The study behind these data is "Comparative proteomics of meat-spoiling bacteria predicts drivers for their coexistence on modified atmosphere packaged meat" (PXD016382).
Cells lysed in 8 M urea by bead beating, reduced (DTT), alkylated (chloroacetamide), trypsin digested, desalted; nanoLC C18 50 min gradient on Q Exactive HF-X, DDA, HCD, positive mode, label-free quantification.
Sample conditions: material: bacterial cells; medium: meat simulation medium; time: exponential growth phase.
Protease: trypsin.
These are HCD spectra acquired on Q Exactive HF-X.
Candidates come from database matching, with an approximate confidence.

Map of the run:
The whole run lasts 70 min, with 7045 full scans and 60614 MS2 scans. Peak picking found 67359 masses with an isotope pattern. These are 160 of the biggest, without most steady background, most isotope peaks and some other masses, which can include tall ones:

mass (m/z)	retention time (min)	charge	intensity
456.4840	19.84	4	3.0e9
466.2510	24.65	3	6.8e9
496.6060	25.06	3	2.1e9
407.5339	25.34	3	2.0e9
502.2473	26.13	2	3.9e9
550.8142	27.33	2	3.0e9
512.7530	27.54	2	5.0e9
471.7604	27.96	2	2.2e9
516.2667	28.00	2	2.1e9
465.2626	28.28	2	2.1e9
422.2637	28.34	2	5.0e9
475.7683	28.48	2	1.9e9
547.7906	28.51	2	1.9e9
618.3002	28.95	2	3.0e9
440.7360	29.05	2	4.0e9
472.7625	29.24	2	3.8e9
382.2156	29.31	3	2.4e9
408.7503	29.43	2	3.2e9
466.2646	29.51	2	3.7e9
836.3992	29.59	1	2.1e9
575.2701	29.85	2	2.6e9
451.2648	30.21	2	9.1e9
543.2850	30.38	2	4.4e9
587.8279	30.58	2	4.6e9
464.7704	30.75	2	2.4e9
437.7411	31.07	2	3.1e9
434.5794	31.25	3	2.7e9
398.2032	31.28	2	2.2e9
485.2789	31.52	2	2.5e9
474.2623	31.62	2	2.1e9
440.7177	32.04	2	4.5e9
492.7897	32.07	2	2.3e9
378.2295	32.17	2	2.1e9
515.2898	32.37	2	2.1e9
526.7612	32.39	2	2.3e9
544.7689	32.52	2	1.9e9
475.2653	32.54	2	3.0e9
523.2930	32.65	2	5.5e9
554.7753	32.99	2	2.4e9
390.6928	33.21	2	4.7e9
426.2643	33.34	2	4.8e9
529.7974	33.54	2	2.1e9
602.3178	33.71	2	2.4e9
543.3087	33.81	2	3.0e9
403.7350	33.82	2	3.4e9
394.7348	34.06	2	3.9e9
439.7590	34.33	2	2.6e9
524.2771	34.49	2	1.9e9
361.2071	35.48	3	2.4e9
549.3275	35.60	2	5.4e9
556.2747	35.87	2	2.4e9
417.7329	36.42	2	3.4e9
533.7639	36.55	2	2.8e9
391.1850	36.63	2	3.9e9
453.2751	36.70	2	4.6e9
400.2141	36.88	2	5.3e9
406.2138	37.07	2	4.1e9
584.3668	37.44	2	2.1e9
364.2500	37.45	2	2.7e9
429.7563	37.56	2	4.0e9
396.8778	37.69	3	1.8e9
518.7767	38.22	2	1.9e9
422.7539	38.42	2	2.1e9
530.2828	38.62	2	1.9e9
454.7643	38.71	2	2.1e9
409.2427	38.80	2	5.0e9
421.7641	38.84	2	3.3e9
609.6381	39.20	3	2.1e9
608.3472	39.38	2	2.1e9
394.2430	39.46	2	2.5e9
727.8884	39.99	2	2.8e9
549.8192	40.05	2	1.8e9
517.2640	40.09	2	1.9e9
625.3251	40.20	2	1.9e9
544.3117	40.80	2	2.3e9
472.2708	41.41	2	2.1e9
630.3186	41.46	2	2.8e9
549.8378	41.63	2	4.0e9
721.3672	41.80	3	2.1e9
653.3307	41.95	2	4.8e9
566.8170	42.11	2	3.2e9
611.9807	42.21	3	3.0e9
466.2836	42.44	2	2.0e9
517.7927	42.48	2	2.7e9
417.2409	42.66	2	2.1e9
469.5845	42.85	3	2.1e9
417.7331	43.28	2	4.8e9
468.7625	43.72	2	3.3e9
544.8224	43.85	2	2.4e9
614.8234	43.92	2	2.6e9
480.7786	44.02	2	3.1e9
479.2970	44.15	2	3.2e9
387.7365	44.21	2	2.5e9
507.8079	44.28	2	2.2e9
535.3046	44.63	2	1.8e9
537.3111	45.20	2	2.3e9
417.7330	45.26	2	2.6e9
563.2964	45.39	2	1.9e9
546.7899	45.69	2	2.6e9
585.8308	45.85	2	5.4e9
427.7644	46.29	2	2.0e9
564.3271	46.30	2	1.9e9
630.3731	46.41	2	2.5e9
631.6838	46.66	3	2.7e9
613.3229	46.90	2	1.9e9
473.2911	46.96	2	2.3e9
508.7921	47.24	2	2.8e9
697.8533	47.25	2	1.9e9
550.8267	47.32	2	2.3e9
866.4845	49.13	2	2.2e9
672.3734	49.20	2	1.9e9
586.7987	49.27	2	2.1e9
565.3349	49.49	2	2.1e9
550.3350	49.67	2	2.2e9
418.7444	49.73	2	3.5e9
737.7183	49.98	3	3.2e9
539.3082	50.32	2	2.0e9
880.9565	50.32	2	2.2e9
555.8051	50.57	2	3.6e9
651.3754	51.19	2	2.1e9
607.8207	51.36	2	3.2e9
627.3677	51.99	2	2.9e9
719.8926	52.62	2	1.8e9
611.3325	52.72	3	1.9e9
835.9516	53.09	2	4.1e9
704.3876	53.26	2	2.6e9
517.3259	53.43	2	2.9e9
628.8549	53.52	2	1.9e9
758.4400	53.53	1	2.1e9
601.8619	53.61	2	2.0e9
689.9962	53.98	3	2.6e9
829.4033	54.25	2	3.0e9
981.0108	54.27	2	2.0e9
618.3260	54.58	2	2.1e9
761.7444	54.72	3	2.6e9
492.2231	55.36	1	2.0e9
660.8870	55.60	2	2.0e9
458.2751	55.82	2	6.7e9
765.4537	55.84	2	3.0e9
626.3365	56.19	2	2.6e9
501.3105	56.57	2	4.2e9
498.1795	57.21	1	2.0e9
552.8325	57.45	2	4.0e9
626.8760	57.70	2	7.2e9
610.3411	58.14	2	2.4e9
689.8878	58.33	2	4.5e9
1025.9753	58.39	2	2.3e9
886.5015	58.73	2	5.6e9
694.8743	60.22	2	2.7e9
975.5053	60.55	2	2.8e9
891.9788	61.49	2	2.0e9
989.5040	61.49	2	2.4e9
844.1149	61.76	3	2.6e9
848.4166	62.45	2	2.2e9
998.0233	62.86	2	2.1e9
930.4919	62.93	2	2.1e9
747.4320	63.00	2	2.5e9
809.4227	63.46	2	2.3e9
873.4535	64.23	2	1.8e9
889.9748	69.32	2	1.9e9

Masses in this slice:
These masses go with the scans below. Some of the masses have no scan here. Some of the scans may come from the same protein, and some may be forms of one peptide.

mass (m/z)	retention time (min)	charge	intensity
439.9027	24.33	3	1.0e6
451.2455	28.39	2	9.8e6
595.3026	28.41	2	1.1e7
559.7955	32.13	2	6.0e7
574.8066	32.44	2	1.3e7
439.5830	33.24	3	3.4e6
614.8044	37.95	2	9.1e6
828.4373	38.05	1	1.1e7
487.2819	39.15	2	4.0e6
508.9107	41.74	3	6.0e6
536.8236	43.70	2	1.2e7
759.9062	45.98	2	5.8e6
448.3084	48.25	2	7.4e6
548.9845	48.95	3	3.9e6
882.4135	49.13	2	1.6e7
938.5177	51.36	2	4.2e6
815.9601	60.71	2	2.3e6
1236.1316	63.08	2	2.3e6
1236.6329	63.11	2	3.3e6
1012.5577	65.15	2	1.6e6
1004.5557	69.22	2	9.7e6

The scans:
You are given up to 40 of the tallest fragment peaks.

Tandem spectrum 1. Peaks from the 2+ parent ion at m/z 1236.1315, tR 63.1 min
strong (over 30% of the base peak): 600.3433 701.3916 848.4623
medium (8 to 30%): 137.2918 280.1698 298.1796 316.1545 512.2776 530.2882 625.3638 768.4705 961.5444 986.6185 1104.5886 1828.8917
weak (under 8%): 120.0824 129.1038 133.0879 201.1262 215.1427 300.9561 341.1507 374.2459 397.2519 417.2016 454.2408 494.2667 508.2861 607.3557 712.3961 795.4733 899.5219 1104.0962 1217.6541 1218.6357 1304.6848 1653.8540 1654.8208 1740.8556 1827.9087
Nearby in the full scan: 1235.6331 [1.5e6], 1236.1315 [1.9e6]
Fragment assignments: 374.25 is y3+ +NIK; 600.34 is y5+ +PE; 701.39 is y6+ +T; 848.46 is y7+ +F; 961.54 is y8+ +I; 1304.68 is y11+ +DDI; 1740.86 is y15+; 215.14 is b2+ +LT; 530.29 is b5+ +TVD; 129.10 is y1-H2O+; 298.18 is b3-H2O+; 397.25 is b4-H2O+; 512.28 is b5-H2O+; 625.36 is b6-H2O+; 712.40 is b7-H2O+; 201.13 is int(TV); 316.15 is int(TVD); 341.15 is int(PEN); 417.20 is int(TTVD); 120.08 is immonium F
Likeliest peptide: LTTVDLSSSDFDDIIFTPENIK with an M+1 precursor
Reliability: 90%

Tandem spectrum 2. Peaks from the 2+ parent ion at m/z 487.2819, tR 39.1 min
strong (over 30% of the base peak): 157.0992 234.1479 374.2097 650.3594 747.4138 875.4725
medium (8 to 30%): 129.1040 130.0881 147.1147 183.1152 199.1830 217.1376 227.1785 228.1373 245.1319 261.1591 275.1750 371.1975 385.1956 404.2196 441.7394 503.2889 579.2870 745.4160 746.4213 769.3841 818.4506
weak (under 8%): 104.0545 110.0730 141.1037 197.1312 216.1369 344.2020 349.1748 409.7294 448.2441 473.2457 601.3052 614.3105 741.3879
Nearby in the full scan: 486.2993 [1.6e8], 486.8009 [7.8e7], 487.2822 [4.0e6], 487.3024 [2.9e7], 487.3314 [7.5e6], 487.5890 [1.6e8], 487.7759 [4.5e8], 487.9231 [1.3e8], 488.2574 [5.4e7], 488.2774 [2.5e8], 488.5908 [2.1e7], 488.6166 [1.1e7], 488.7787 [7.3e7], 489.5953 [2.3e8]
Fragment assignments: 147.11 is y1+ +K; 261.16 is y2+ +N; 503.29 is y4+ +LE; 129.10 is y1-H2O+; 130.09 is y1-NH3+
Likeliest peptide: NVRTLENK
Reliability: 55%

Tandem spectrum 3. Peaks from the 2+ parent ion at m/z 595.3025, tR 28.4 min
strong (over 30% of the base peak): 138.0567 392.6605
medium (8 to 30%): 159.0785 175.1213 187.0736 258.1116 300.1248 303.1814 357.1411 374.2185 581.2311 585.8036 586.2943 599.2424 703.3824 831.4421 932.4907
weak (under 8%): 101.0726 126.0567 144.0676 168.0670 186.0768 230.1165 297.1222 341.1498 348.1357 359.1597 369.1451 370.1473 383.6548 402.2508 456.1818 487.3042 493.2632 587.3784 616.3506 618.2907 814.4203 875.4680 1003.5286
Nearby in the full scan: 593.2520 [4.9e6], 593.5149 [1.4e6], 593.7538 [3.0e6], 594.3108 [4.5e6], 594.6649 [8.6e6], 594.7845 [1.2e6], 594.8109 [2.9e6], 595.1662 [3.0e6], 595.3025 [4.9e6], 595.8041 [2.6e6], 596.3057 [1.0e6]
Fragment assignments: 175.12 is y1+ +R; 303.18 is y2+ +Q; 374.22 is y3+ +A; 487.30 is y4+ +L; 616.35 is y5+ +E; 703.38 is y6+ +S; 831.44 is y7+ +Q; 932.49 is y8+ +T; 1003.53 is y9+ +A; 187.07 is b2+ +DA; 258.11 is b3+ +A; 359.16 is b4+ +T; 814.42 is y7-NH3+; 493.26 is y9-H2O++; 341.15 is b4-H2O+; 159.08 is a2+; 230.12 is a3+; 586.29 is prec-H2O++; 101.07 is immonium Q
Likeliest peptide: DAATQSELAQR
Reliability: 99%

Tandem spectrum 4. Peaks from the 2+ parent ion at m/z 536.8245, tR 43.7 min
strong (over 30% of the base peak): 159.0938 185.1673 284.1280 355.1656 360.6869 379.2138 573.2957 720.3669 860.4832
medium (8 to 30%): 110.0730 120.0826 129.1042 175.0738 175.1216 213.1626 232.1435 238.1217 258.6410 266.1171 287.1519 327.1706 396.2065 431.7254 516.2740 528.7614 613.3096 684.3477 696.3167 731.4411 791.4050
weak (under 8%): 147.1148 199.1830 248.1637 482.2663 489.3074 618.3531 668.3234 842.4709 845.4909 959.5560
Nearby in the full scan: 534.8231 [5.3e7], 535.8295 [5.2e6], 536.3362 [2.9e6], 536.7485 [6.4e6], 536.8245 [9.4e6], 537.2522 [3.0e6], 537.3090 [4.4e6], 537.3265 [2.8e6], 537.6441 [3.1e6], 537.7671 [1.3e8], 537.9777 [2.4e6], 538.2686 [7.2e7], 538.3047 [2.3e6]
Fragment assignments: 147.11 is y1+ +K; 489.31 is y4+ +TQL; 618.35 is y5+ +E; 731.44 is y6+ +L; 860.48 is y7+ +E; 959.56 is y8+ +V; 213.16 is b2+ +IV; 129.10 is y1-H2O+; 842.47 is y7-H2O+; 185.17 is a2+
Likeliest peptide: IVELETQLK
Reliability: 99%

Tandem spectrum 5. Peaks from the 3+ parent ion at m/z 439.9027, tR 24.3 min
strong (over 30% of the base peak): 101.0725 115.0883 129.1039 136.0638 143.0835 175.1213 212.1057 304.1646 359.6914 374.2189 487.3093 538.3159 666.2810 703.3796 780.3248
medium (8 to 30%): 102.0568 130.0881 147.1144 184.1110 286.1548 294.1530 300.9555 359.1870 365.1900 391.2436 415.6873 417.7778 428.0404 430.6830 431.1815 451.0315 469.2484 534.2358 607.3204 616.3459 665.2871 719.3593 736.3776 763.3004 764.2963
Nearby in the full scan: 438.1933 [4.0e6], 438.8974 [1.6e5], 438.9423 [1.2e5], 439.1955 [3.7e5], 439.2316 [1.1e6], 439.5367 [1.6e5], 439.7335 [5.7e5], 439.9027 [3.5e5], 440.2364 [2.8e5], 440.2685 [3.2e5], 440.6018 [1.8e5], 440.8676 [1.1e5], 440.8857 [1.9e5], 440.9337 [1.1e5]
Compared with scan 3, this peptide measures about 128.10 Da heavier. Recurring here: that scan's y1+, y3+, y5+ and y6+.
Fragment assignments: 175.12 is y1+ +R; 374.22 is y3+ +AQ; 616.35 is y5+ +EL; 703.38 is y6+ +S; 286.15 is y2-NH3+; 469.25 is b5-H2O+
Likeliest peptide: KDAATQSELAQR
Reliability: 90%

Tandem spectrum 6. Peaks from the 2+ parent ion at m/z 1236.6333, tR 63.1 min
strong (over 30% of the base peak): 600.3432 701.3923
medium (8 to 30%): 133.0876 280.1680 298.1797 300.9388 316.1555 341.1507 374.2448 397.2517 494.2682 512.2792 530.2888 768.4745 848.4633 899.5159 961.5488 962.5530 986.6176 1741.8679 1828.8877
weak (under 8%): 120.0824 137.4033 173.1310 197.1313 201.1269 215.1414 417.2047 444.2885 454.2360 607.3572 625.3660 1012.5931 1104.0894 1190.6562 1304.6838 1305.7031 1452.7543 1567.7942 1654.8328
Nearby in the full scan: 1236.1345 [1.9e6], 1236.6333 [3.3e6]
Fragment assignments: 374.24 is y3+ +NIK; 600.34 is y5+ +PE; 701.39 is y6+ +T; 848.46 is y7+ +F; 961.55 is y8+ +I; 1304.68 is y11+ +DDI; 215.14 is b2+ +LT; 530.29 is b5+ +TVD; 197.13 is b2-H2O+; 298.18 is b3-H2O+; 397.25 is b4-H2O+; 512.28 is b5-H2O+; 625.37 is b6-H2O+; 173.13 is int(TV-CO); 201.13 is int(TV); 316.16 is int(TVD); 341.15 is int(PEN); 417.20 is int(TTVD); 454.24 is int(PENI); 120.08 is immonium F; 962.55 is y8+ isotope
Likeliest peptide: LTTVDLSSSDFDDIIFTPENIK with an M+2 precursor
Reliability: 90%

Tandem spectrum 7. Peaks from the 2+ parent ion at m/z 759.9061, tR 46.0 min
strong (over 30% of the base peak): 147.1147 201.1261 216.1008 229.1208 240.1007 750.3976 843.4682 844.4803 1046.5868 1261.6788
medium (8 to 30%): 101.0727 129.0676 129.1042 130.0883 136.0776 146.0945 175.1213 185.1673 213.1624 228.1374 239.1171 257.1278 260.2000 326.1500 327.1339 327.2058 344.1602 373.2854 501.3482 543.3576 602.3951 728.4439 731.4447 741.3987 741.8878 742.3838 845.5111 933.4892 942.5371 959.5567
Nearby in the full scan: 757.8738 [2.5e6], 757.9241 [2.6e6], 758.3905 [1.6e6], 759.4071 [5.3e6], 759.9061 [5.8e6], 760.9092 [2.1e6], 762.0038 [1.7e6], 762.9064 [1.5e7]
Fragment assignments: 147.11 is y1+ +K; 260.20 is y2+ +L; 373.29 is y3+ +L; 501.35 is y4+ +Q; 602.40 is y5+ +T; 731.44 is y6+ +E; 959.56 is y8+ +DL; 1046.59 is y9+ +S; 1261.68 is y11+ +SQ; 257.13 is b2+ +QQ; 344.16 is b3+ +S; 129.10 is y1-H2O+; 130.09 is y1-NH3+; 239.12 is b2-H2O+; 240.10 is b2-NH3+; 326.15 is b3-H2O+; 327.13 is b3-NH3+; 101.07 is a1+; 750.40 is prec-H2O++; 201.13 is int(DL-CO); 216.10 is int(QS); 229.12 is int(DL)
Likeliest peptide: QQSQSDLETQLLK with an M+1 precursor
Reliability: 99%

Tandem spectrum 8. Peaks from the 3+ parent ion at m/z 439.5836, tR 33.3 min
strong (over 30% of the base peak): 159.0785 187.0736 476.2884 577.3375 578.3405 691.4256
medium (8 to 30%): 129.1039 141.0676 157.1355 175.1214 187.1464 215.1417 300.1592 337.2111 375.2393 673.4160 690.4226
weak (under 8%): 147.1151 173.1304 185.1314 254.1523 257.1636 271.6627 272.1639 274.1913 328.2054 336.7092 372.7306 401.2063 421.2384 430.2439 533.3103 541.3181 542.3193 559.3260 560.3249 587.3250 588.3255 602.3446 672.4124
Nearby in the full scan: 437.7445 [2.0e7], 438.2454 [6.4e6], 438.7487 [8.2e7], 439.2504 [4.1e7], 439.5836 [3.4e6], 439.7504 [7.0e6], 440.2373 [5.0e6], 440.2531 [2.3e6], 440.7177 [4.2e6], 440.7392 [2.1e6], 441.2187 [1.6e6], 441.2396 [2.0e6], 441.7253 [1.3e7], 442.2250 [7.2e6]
Fragment assignments: nothing assigned
Likeliest peptide: not identified

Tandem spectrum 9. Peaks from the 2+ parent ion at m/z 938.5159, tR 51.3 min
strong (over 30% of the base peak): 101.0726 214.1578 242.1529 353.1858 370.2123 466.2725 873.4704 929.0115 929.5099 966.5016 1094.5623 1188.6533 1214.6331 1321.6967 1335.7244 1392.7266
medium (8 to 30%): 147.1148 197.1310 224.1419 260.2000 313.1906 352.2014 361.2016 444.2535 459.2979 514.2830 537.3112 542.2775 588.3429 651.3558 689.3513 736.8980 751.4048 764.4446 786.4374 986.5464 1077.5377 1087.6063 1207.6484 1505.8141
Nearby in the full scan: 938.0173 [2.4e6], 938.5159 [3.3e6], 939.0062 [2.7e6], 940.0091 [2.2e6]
Fragment assignments: 147.11 is y1+ +K; 260.20 is y2+ +L; 459.30 is y4+ +AQ; 588.34 is y5+ +E; 751.40 is y6+ +Y; 966.50 is y8+ +SQ; 1094.56 is y9+ +Q; 1207.65 is y10+ +I; 1321.70 is y11+ +N; 1392.73 is y12+ +A; 1505.81 is y13+ +L; 242.15 is b2+ +QL; 370.21 is b3+ +Q; 1077.54 is y9-NH3+; 224.14 is b2-H2O+; 352.20 is b3-H2O+; 353.19 is b3-NH3+; 466.27 is b4-NH3+; 537.31 is b5-NH3+; 651.36 is b6-NH3+; 764.44 is b7-NH3+; 101.07 is a1+; 214.16 is a2+; 929.01 is prec-H2O++; 313.19 is int(QLA); 929.51 is prec-H2O++ isotope
Likeliest peptide: QLQLANIQSQYEAQLK with an M+1 precursor
Reliability: 99%

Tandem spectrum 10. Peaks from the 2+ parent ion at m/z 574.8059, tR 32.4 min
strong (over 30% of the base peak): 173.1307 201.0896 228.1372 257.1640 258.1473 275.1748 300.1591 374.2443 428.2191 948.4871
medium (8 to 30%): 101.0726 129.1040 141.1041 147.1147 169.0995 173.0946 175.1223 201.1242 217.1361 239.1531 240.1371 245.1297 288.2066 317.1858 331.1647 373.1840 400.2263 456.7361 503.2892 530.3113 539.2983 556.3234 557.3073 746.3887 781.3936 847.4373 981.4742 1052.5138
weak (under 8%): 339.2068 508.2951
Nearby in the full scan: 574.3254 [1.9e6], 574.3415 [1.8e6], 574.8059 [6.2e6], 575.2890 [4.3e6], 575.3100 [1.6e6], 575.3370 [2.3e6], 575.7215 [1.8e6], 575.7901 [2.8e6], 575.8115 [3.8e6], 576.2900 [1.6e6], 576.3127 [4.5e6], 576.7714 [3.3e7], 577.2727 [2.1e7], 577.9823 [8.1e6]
Fragment assignments: 175.12 is y1+ +R; 288.21 is y2+ +L; 530.31 is y4+ +NQ; 746.39 is y6+ +SE; 847.44 is y7+ +T; 948.49 is y8+ +T; 201.12 is b2+ +SL; 173.13 is a2+; 101.07 is immonium Q
Likeliest peptide: SLTTSENQLR
Reliability: 99%

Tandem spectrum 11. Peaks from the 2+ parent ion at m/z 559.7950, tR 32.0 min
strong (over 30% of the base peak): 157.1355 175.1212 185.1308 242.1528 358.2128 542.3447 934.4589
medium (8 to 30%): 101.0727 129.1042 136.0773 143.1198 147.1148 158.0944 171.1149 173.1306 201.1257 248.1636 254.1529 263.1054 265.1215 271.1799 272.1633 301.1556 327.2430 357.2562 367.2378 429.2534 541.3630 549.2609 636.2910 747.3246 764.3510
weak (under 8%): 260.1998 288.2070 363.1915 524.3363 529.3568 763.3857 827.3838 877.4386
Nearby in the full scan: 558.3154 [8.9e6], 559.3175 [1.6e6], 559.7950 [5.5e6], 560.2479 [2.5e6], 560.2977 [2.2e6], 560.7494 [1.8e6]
Fragment assignments: 147.11 is y1+ +K; 248.16 is y2+ +T; 363.19 is y3+ +D; 549.26 is y5+ +GE; 636.29 is y6+ +S; 764.35 is y7+ +Q; 877.44 is y8+ +L; 934.46 is y9+ +G; 185.13 is b2+ +AI; 242.15 is b3+ +G; 129.10 is y1-H2O+; 747.32 is y7-NH3+; 157.14 is a2+; 143.12 is int(IG-CO); 171.11 is int(IG); 101.07 is immonium Q
Likeliest peptide: AIGLQSGEDTK
Reliability: 99%

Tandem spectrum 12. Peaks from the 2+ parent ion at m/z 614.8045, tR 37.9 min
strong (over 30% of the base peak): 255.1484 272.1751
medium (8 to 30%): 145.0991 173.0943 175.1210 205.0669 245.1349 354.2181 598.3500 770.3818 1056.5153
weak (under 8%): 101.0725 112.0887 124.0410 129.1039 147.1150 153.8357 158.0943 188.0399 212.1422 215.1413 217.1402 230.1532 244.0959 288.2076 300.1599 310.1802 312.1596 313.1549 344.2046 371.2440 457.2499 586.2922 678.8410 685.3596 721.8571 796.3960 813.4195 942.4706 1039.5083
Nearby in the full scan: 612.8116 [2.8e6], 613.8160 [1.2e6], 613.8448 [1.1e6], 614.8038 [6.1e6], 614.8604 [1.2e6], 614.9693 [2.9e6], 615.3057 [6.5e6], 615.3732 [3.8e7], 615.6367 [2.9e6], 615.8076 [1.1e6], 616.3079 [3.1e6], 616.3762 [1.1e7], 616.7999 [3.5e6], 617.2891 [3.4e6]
Fragment assignments: 147.12 is y1+ +K; 310.18 is y2+ +Y; 457.25 is y3+ +F; 586.29 is y4+ +E; 685.36 is y5+ +V; 813.42 is y6+ +Q; 942.47 is y7+ +E; 1056.52 is y8+ +N; 173.09 is b2+ +TA; 129.10 is y1-H2O+; 796.40 is y6-NH3+; 145.10 is a2+; 101.07 is immonium Q
Likeliest peptide: TANEQVEFYK
Reliability: 99%

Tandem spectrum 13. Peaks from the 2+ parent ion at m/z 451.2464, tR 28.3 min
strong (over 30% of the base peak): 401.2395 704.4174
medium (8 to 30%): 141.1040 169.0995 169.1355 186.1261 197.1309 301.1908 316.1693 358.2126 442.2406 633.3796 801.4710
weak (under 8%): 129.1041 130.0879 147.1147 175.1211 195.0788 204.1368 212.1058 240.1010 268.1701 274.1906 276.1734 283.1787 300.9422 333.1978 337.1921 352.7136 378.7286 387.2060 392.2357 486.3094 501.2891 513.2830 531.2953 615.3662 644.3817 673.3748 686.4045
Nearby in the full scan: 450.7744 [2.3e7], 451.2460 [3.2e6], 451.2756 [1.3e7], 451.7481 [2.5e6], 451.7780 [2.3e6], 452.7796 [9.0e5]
Fragment assignments: 175.12 is y1+ +R; 274.19 is y2+ +V; 531.30 is y4+ +EQ; 644.38 is y5+ +L; 513.28 is y4-H2O+; 240.10 is b2-H2O+; 442.24 is prec-H2O++
Likeliest peptide: QELEQVR
Reliability: 90%

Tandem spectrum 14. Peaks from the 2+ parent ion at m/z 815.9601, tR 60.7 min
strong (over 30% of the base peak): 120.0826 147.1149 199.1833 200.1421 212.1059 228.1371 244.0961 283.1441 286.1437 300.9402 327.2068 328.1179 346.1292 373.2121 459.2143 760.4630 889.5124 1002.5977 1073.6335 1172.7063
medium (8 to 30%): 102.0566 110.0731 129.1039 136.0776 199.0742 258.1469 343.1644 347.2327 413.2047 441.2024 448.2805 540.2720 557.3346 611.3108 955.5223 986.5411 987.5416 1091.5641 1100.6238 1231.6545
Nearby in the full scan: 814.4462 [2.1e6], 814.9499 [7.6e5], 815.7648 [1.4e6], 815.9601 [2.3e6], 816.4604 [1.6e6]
Fragment assignments: 147.11 is y1+ +K; 347.23 is y3+ +SI; 448.28 is y4+ +T; 760.46 is y7+ +AQI; 889.51 is y8+ +E; 1002.60 is y9+ +L; 1073.63 is y10+ +A; 1172.71 is y11+ +V; 346.13 is b3+ +ESE; 459.21 is b4+ +I; 129.10 is y1-H2O+; 199.07 is b2-H2O+; 328.12 is b3-H2O+; 441.20 is b4-H2O+; 540.27 is b5-H2O+; 611.31 is b6-H2O+; 102.06 is a1+
Likeliest peptide: ESEIVALEAQITSIK
Reliability: 99%

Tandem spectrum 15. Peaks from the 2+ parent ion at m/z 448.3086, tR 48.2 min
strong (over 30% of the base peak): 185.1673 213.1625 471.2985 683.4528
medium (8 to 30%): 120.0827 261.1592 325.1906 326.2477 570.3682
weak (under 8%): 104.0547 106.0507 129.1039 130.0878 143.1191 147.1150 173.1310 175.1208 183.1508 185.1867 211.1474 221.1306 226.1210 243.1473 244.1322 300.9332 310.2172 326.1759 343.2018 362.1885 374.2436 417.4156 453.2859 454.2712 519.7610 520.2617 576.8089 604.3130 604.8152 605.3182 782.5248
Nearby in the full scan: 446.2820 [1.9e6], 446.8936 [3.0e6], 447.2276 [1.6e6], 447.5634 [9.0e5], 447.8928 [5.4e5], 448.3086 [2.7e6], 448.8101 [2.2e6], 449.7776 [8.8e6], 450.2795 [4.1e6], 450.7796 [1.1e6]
Fragment assignments: 147.12 is y1+ +K; 261.16 is y2+ +N; 570.37 is y5+ +PIV; 683.45 is y6+ +L; 782.52 is y7+ +V; 213.16 is b2+ +LV; 326.25 is b3+ +L; 129.10 is y1-H2O+; 130.09 is y1-NH3+; 243.15 is y2-H2O+; 244.13 is y2-NH3+; 343.20 is y3-NH3+; 185.17 is a2+; 183.15 is int(LP-CO); 211.15 is int(LP); 310.22 is int(VLP)
Likeliest peptide: LVLPIVNK
Reliability: 99%

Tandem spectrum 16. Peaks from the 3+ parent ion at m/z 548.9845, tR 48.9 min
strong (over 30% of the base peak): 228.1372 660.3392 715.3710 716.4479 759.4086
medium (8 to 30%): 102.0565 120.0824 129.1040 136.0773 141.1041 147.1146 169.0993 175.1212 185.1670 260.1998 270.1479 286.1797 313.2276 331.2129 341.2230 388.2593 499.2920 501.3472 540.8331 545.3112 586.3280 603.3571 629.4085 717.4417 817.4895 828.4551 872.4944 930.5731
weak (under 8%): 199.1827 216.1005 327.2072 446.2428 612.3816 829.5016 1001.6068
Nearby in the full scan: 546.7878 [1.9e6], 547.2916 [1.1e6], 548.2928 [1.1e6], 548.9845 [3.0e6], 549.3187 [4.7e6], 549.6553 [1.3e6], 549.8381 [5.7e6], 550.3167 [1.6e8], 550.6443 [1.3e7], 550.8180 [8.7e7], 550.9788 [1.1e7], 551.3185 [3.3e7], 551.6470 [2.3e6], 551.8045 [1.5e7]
Fragment assignments: 147.11 is y1+ +K; 260.20 is y2+ +L; 388.26 is y3+ +Q; 501.35 is y4+ +L; 629.41 is y5+ +Q; 716.45 is y6+ +S; 817.49 is y7+ +T; 930.57 is y8+ +L; 499.29 is b4+; 586.33 is b5+ +S; 715.37 is b6+ +E; 828.46 is b7+ +L; 129.10 is y1-H2O+; 612.38 is y5-NH3+; 120.08 is b2-H2O++; 102.06 is immonium E
Likeliest peptide: KQELSELTSQLQLK
Reliability: 99%

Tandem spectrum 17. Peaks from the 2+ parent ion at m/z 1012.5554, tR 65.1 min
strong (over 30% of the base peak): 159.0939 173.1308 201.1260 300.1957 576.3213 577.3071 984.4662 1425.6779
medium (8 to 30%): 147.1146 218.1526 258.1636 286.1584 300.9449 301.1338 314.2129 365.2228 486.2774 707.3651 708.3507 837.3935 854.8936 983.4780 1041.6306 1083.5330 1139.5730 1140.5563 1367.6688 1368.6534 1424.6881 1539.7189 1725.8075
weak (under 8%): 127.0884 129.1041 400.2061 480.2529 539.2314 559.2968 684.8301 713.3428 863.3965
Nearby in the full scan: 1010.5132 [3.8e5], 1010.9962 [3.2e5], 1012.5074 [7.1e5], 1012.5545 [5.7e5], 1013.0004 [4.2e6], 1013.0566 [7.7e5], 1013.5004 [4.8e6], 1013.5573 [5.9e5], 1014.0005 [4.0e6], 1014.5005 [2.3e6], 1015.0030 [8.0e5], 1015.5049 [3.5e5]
Fragment assignments: 147.11 is y1+ +K; 1041.63 is y10+; 201.13 is b2+ +SI; 314.21 is b3+ +I; 983.48 is b9+; 129.10 is y1-H2O+; 173.13 is a2+
Likeliest peptide: SIIFGGM[Oxidation]NFPMALNAAILK
Reliability: 60%
Probable second peptide in the scan: TVVWNGPMGVFEMPNFAK, charge 2, m/z 1012.51; its peaks: 218.15 is y2+; 300.20 is b3+; 365.22 is y3+; 486.28 is b4+; 576.32 is y5+; 707.37 is y6+; 1139.57 is y10+; 1367.67 is y12+; 1424.69 is y13+

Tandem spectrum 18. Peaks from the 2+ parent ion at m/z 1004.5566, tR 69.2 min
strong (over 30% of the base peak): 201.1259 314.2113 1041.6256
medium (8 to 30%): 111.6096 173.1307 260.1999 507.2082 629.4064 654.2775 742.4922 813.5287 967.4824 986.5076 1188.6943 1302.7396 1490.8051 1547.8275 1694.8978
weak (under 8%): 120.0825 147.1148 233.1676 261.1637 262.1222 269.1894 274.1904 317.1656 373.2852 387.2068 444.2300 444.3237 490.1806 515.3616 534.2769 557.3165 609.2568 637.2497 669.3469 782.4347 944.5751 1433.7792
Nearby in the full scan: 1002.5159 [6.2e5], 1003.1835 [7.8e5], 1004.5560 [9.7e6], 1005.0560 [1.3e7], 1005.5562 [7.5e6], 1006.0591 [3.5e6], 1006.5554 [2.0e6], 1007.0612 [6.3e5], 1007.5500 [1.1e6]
Fragment assignments: 147.11 is y1+ +K; 260.20 is y2+ +L; 373.29 is y3+ +I; 444.32 is y4+ +A; 515.36 is y5+ +A; 629.41 is y6+ +N; 742.49 is y7+ +L; 813.53 is y8+ +A; 944.58 is y9+ +M; 1041.63 is y10+ +P; 1188.69 is y11+ +F; 1302.74 is y12+ +N; 1433.78 is y13+ +M; 1490.81 is y14+ +G; 1547.83 is y15+ +G; 1694.90 is y16+ +F; 201.13 is b2+ +SI; 314.21 is b3+ +I; 967.48 is b9+; 557.32 is b6-H2O+; 173.13 is a2+; 233.17 is int(IF-CO); 261.16 is int(IF); 262.12 is int(NF); 120.08 is immonium F
Likeliest peptide: SIIFGGMNFPMALNAAILK
Reliability: 99%

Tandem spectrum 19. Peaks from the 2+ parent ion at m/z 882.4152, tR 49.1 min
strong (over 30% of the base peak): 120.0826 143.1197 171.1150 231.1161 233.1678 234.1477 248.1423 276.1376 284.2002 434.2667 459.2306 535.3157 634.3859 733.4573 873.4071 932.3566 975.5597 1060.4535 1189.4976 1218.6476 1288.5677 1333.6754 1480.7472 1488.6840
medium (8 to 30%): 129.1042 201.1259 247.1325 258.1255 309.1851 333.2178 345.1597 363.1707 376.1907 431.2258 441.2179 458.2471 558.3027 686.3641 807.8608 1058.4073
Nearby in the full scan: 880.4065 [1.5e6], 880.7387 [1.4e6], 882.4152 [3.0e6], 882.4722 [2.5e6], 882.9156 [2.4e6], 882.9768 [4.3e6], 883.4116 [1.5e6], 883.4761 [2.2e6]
Fragment assignments: 247.13 is y2+ +DI; 932.36 is y8+; 1060.45 is y9+ +K; 1189.50 is y10+ +E; 1288.57 is y11+ +V; 1488.68 is y13+ +SL; 276.14 is b2+ +QF; 363.17 is b3+ +S; 258.13 is b2-H2O+; 345.16 is b3-H2O+; 458.25 is b4-H2O+; 459.23 is b4-NH3+; 558.30 is b5-NH3+; 686.36 is b6-H2O+; 807.86 is b14-H2O++; 248.14 is a2+; 873.41 is prec-H2O++; 201.13 is int(SL); 120.08 is immonium F
Likeliest peptide: QFSLVEKPDENDDDI
Reliability: 99%
Probable second peptide in the scan: AVLFDDQNQVVTTVSK, charge 2, m/z 882.47; its peaks: 171.12 is b2+; 234.15 is y2+; 284.20 is b3+; 333.22 is y3+; 434.27 is y4+; 535.32 is y5+; 634.39 is y6+; 733.46 is y7+; 975.56 is y9+; 1218.65 is y11+; 1333.68 is y12+; 1480.75 is y13+

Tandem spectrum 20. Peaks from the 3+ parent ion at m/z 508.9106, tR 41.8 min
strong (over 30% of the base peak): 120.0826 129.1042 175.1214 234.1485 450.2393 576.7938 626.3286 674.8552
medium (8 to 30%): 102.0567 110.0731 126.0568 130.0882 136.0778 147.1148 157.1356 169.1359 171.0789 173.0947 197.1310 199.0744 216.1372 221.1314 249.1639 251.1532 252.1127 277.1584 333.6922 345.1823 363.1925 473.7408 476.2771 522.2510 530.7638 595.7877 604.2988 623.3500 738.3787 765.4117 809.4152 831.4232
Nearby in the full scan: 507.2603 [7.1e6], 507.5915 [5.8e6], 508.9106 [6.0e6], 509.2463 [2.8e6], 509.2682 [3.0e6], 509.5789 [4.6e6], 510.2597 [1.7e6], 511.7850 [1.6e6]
Fragment assignments: 147.11 is y1+ +K; 234.15 is y2+ +S; 363.19 is y3+ +E; 476.28 is y4+ +L; 623.35 is y5+ +F; 738.38 is y6+ +D; 809.42 is y7+ +A; 473.74 is y8++ +H; 530.76 is y9++ +N; 604.30 is y10++ +F; 129.10 is y1-H2O+; 130.09 is y1-NH3+; 216.14 is y2-H2O+; 345.18 is y3-H2O+; 173.09 is y3-H2O++; 522.25 is y9-NH3++; 595.79 is y10-NH3++; 199.07 is b2-H2O+; 102.06 is a1+; 252.11 is int(NH); 110.07 is immonium H; 120.08 is immonium F
Likeliest peptide: ESTFNHADFLESK
Reliability: 99%

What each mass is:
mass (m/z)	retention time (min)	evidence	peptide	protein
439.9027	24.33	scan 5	KDAATQSELAQR	DUF2130 domain-containing protein (A0AB35G1K9)
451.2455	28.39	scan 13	QELEQVR	DUF2130 domain-containing protein (A0AB35G1K9)
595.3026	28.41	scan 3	DAATQSELAQR	DUF2130 domain-containing protein (A0AB35G1K9)
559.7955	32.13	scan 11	AIGLQSGEDTK	PTS fructose transporter subunit IIA (A0A9Q3SZ22)
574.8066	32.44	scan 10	SLTTSENQLR	DUF2130 domain-containing protein (A0AB35G1K9)
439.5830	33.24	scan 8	unknown	-
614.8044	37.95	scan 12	TANEQVEFYK	DUF2130 domain-containing protein (A0AB35G1K9)
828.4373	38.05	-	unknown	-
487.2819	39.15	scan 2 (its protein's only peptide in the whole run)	NVRTLENK (uncertain)	Uncharacterized protein (A0AAW8RAY7), if the peptide is right (rests on one peptide)
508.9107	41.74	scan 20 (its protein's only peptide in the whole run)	ESTFNHADFLESK	Quinolone resistance protein (A0ABP2B5I8) (rests on one peptide)
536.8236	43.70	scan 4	IVELETQLK	DUF2130 domain-containing protein (A0AB35G1K9)
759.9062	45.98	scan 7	QQSQSDLETQLLK with an M+1 precursor	DUF2130 domain-containing protein (A0AB35G1K9)
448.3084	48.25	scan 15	LVLPIVNK	valS
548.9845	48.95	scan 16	KQELSELTSQLQLK	DUF2130 domain-containing protein (A0AB35G1K9)
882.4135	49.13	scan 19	QFSLVEKPDENDDDI	PTS fructose transporter subunit IIA (A0A9Q3SZ22)
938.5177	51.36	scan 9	QLQLANIQSQYEAQLK with an M+1 precursor	DUF2130 domain-containing protein (A0AB35G1K9)
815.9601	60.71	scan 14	ESEIVALEAQITSIK	DUF2130 domain-containing protein (A0AB35G1K9)
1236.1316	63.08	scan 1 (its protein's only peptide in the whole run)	LTTVDLSSSDFDDIIFTPENIK with an M+1 precursor	Quinolone resistance protein (A0ABP2B5I8) (rests on one peptide)
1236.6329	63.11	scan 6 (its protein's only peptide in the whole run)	LTTVDLSSSDFDDIIFTPENIK with an M+2 precursor	Quinolone resistance protein (A0ABP2B5I8) (rests on one peptide)
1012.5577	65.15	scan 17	SIIFGGM[Oxidation]NFPMALNAAILK (uncertain)	PTS fructose transporter subunit IIA (A0A9Q3SZ22), if the peptide is right
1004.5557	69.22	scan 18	SIIFGGMNFPMALNAAILK	PTS fructose transporter subunit IIA (A0A9Q3SZ22)

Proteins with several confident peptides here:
- Scans 1, 6 and 20: 2 peptides of Quinolone resistance protein (C122C_1063, A0ABP2B5I8). These scans cover residues 137-171 of its 192 residues.
- Scans 3, 4, 5, 7, 9, 10, 12, 13, 14 and 16: 10 peptides of DUF2130 domain-containing protein (KII88_09170, A0AB35G1K9). These scans cover residues 92-100, 129-182, 187-212, 366-372 and 423-432 of its 466 residues.
- Scans 11, 18 and 19: 3 peptides of PTS fructose transporter subunit IIA (KIJ12_07580, A0A9Q3SZ22). These scans cover residues 33-43, 90-108 and 130-144 of its 144 residues. Scan 17 may belong here too.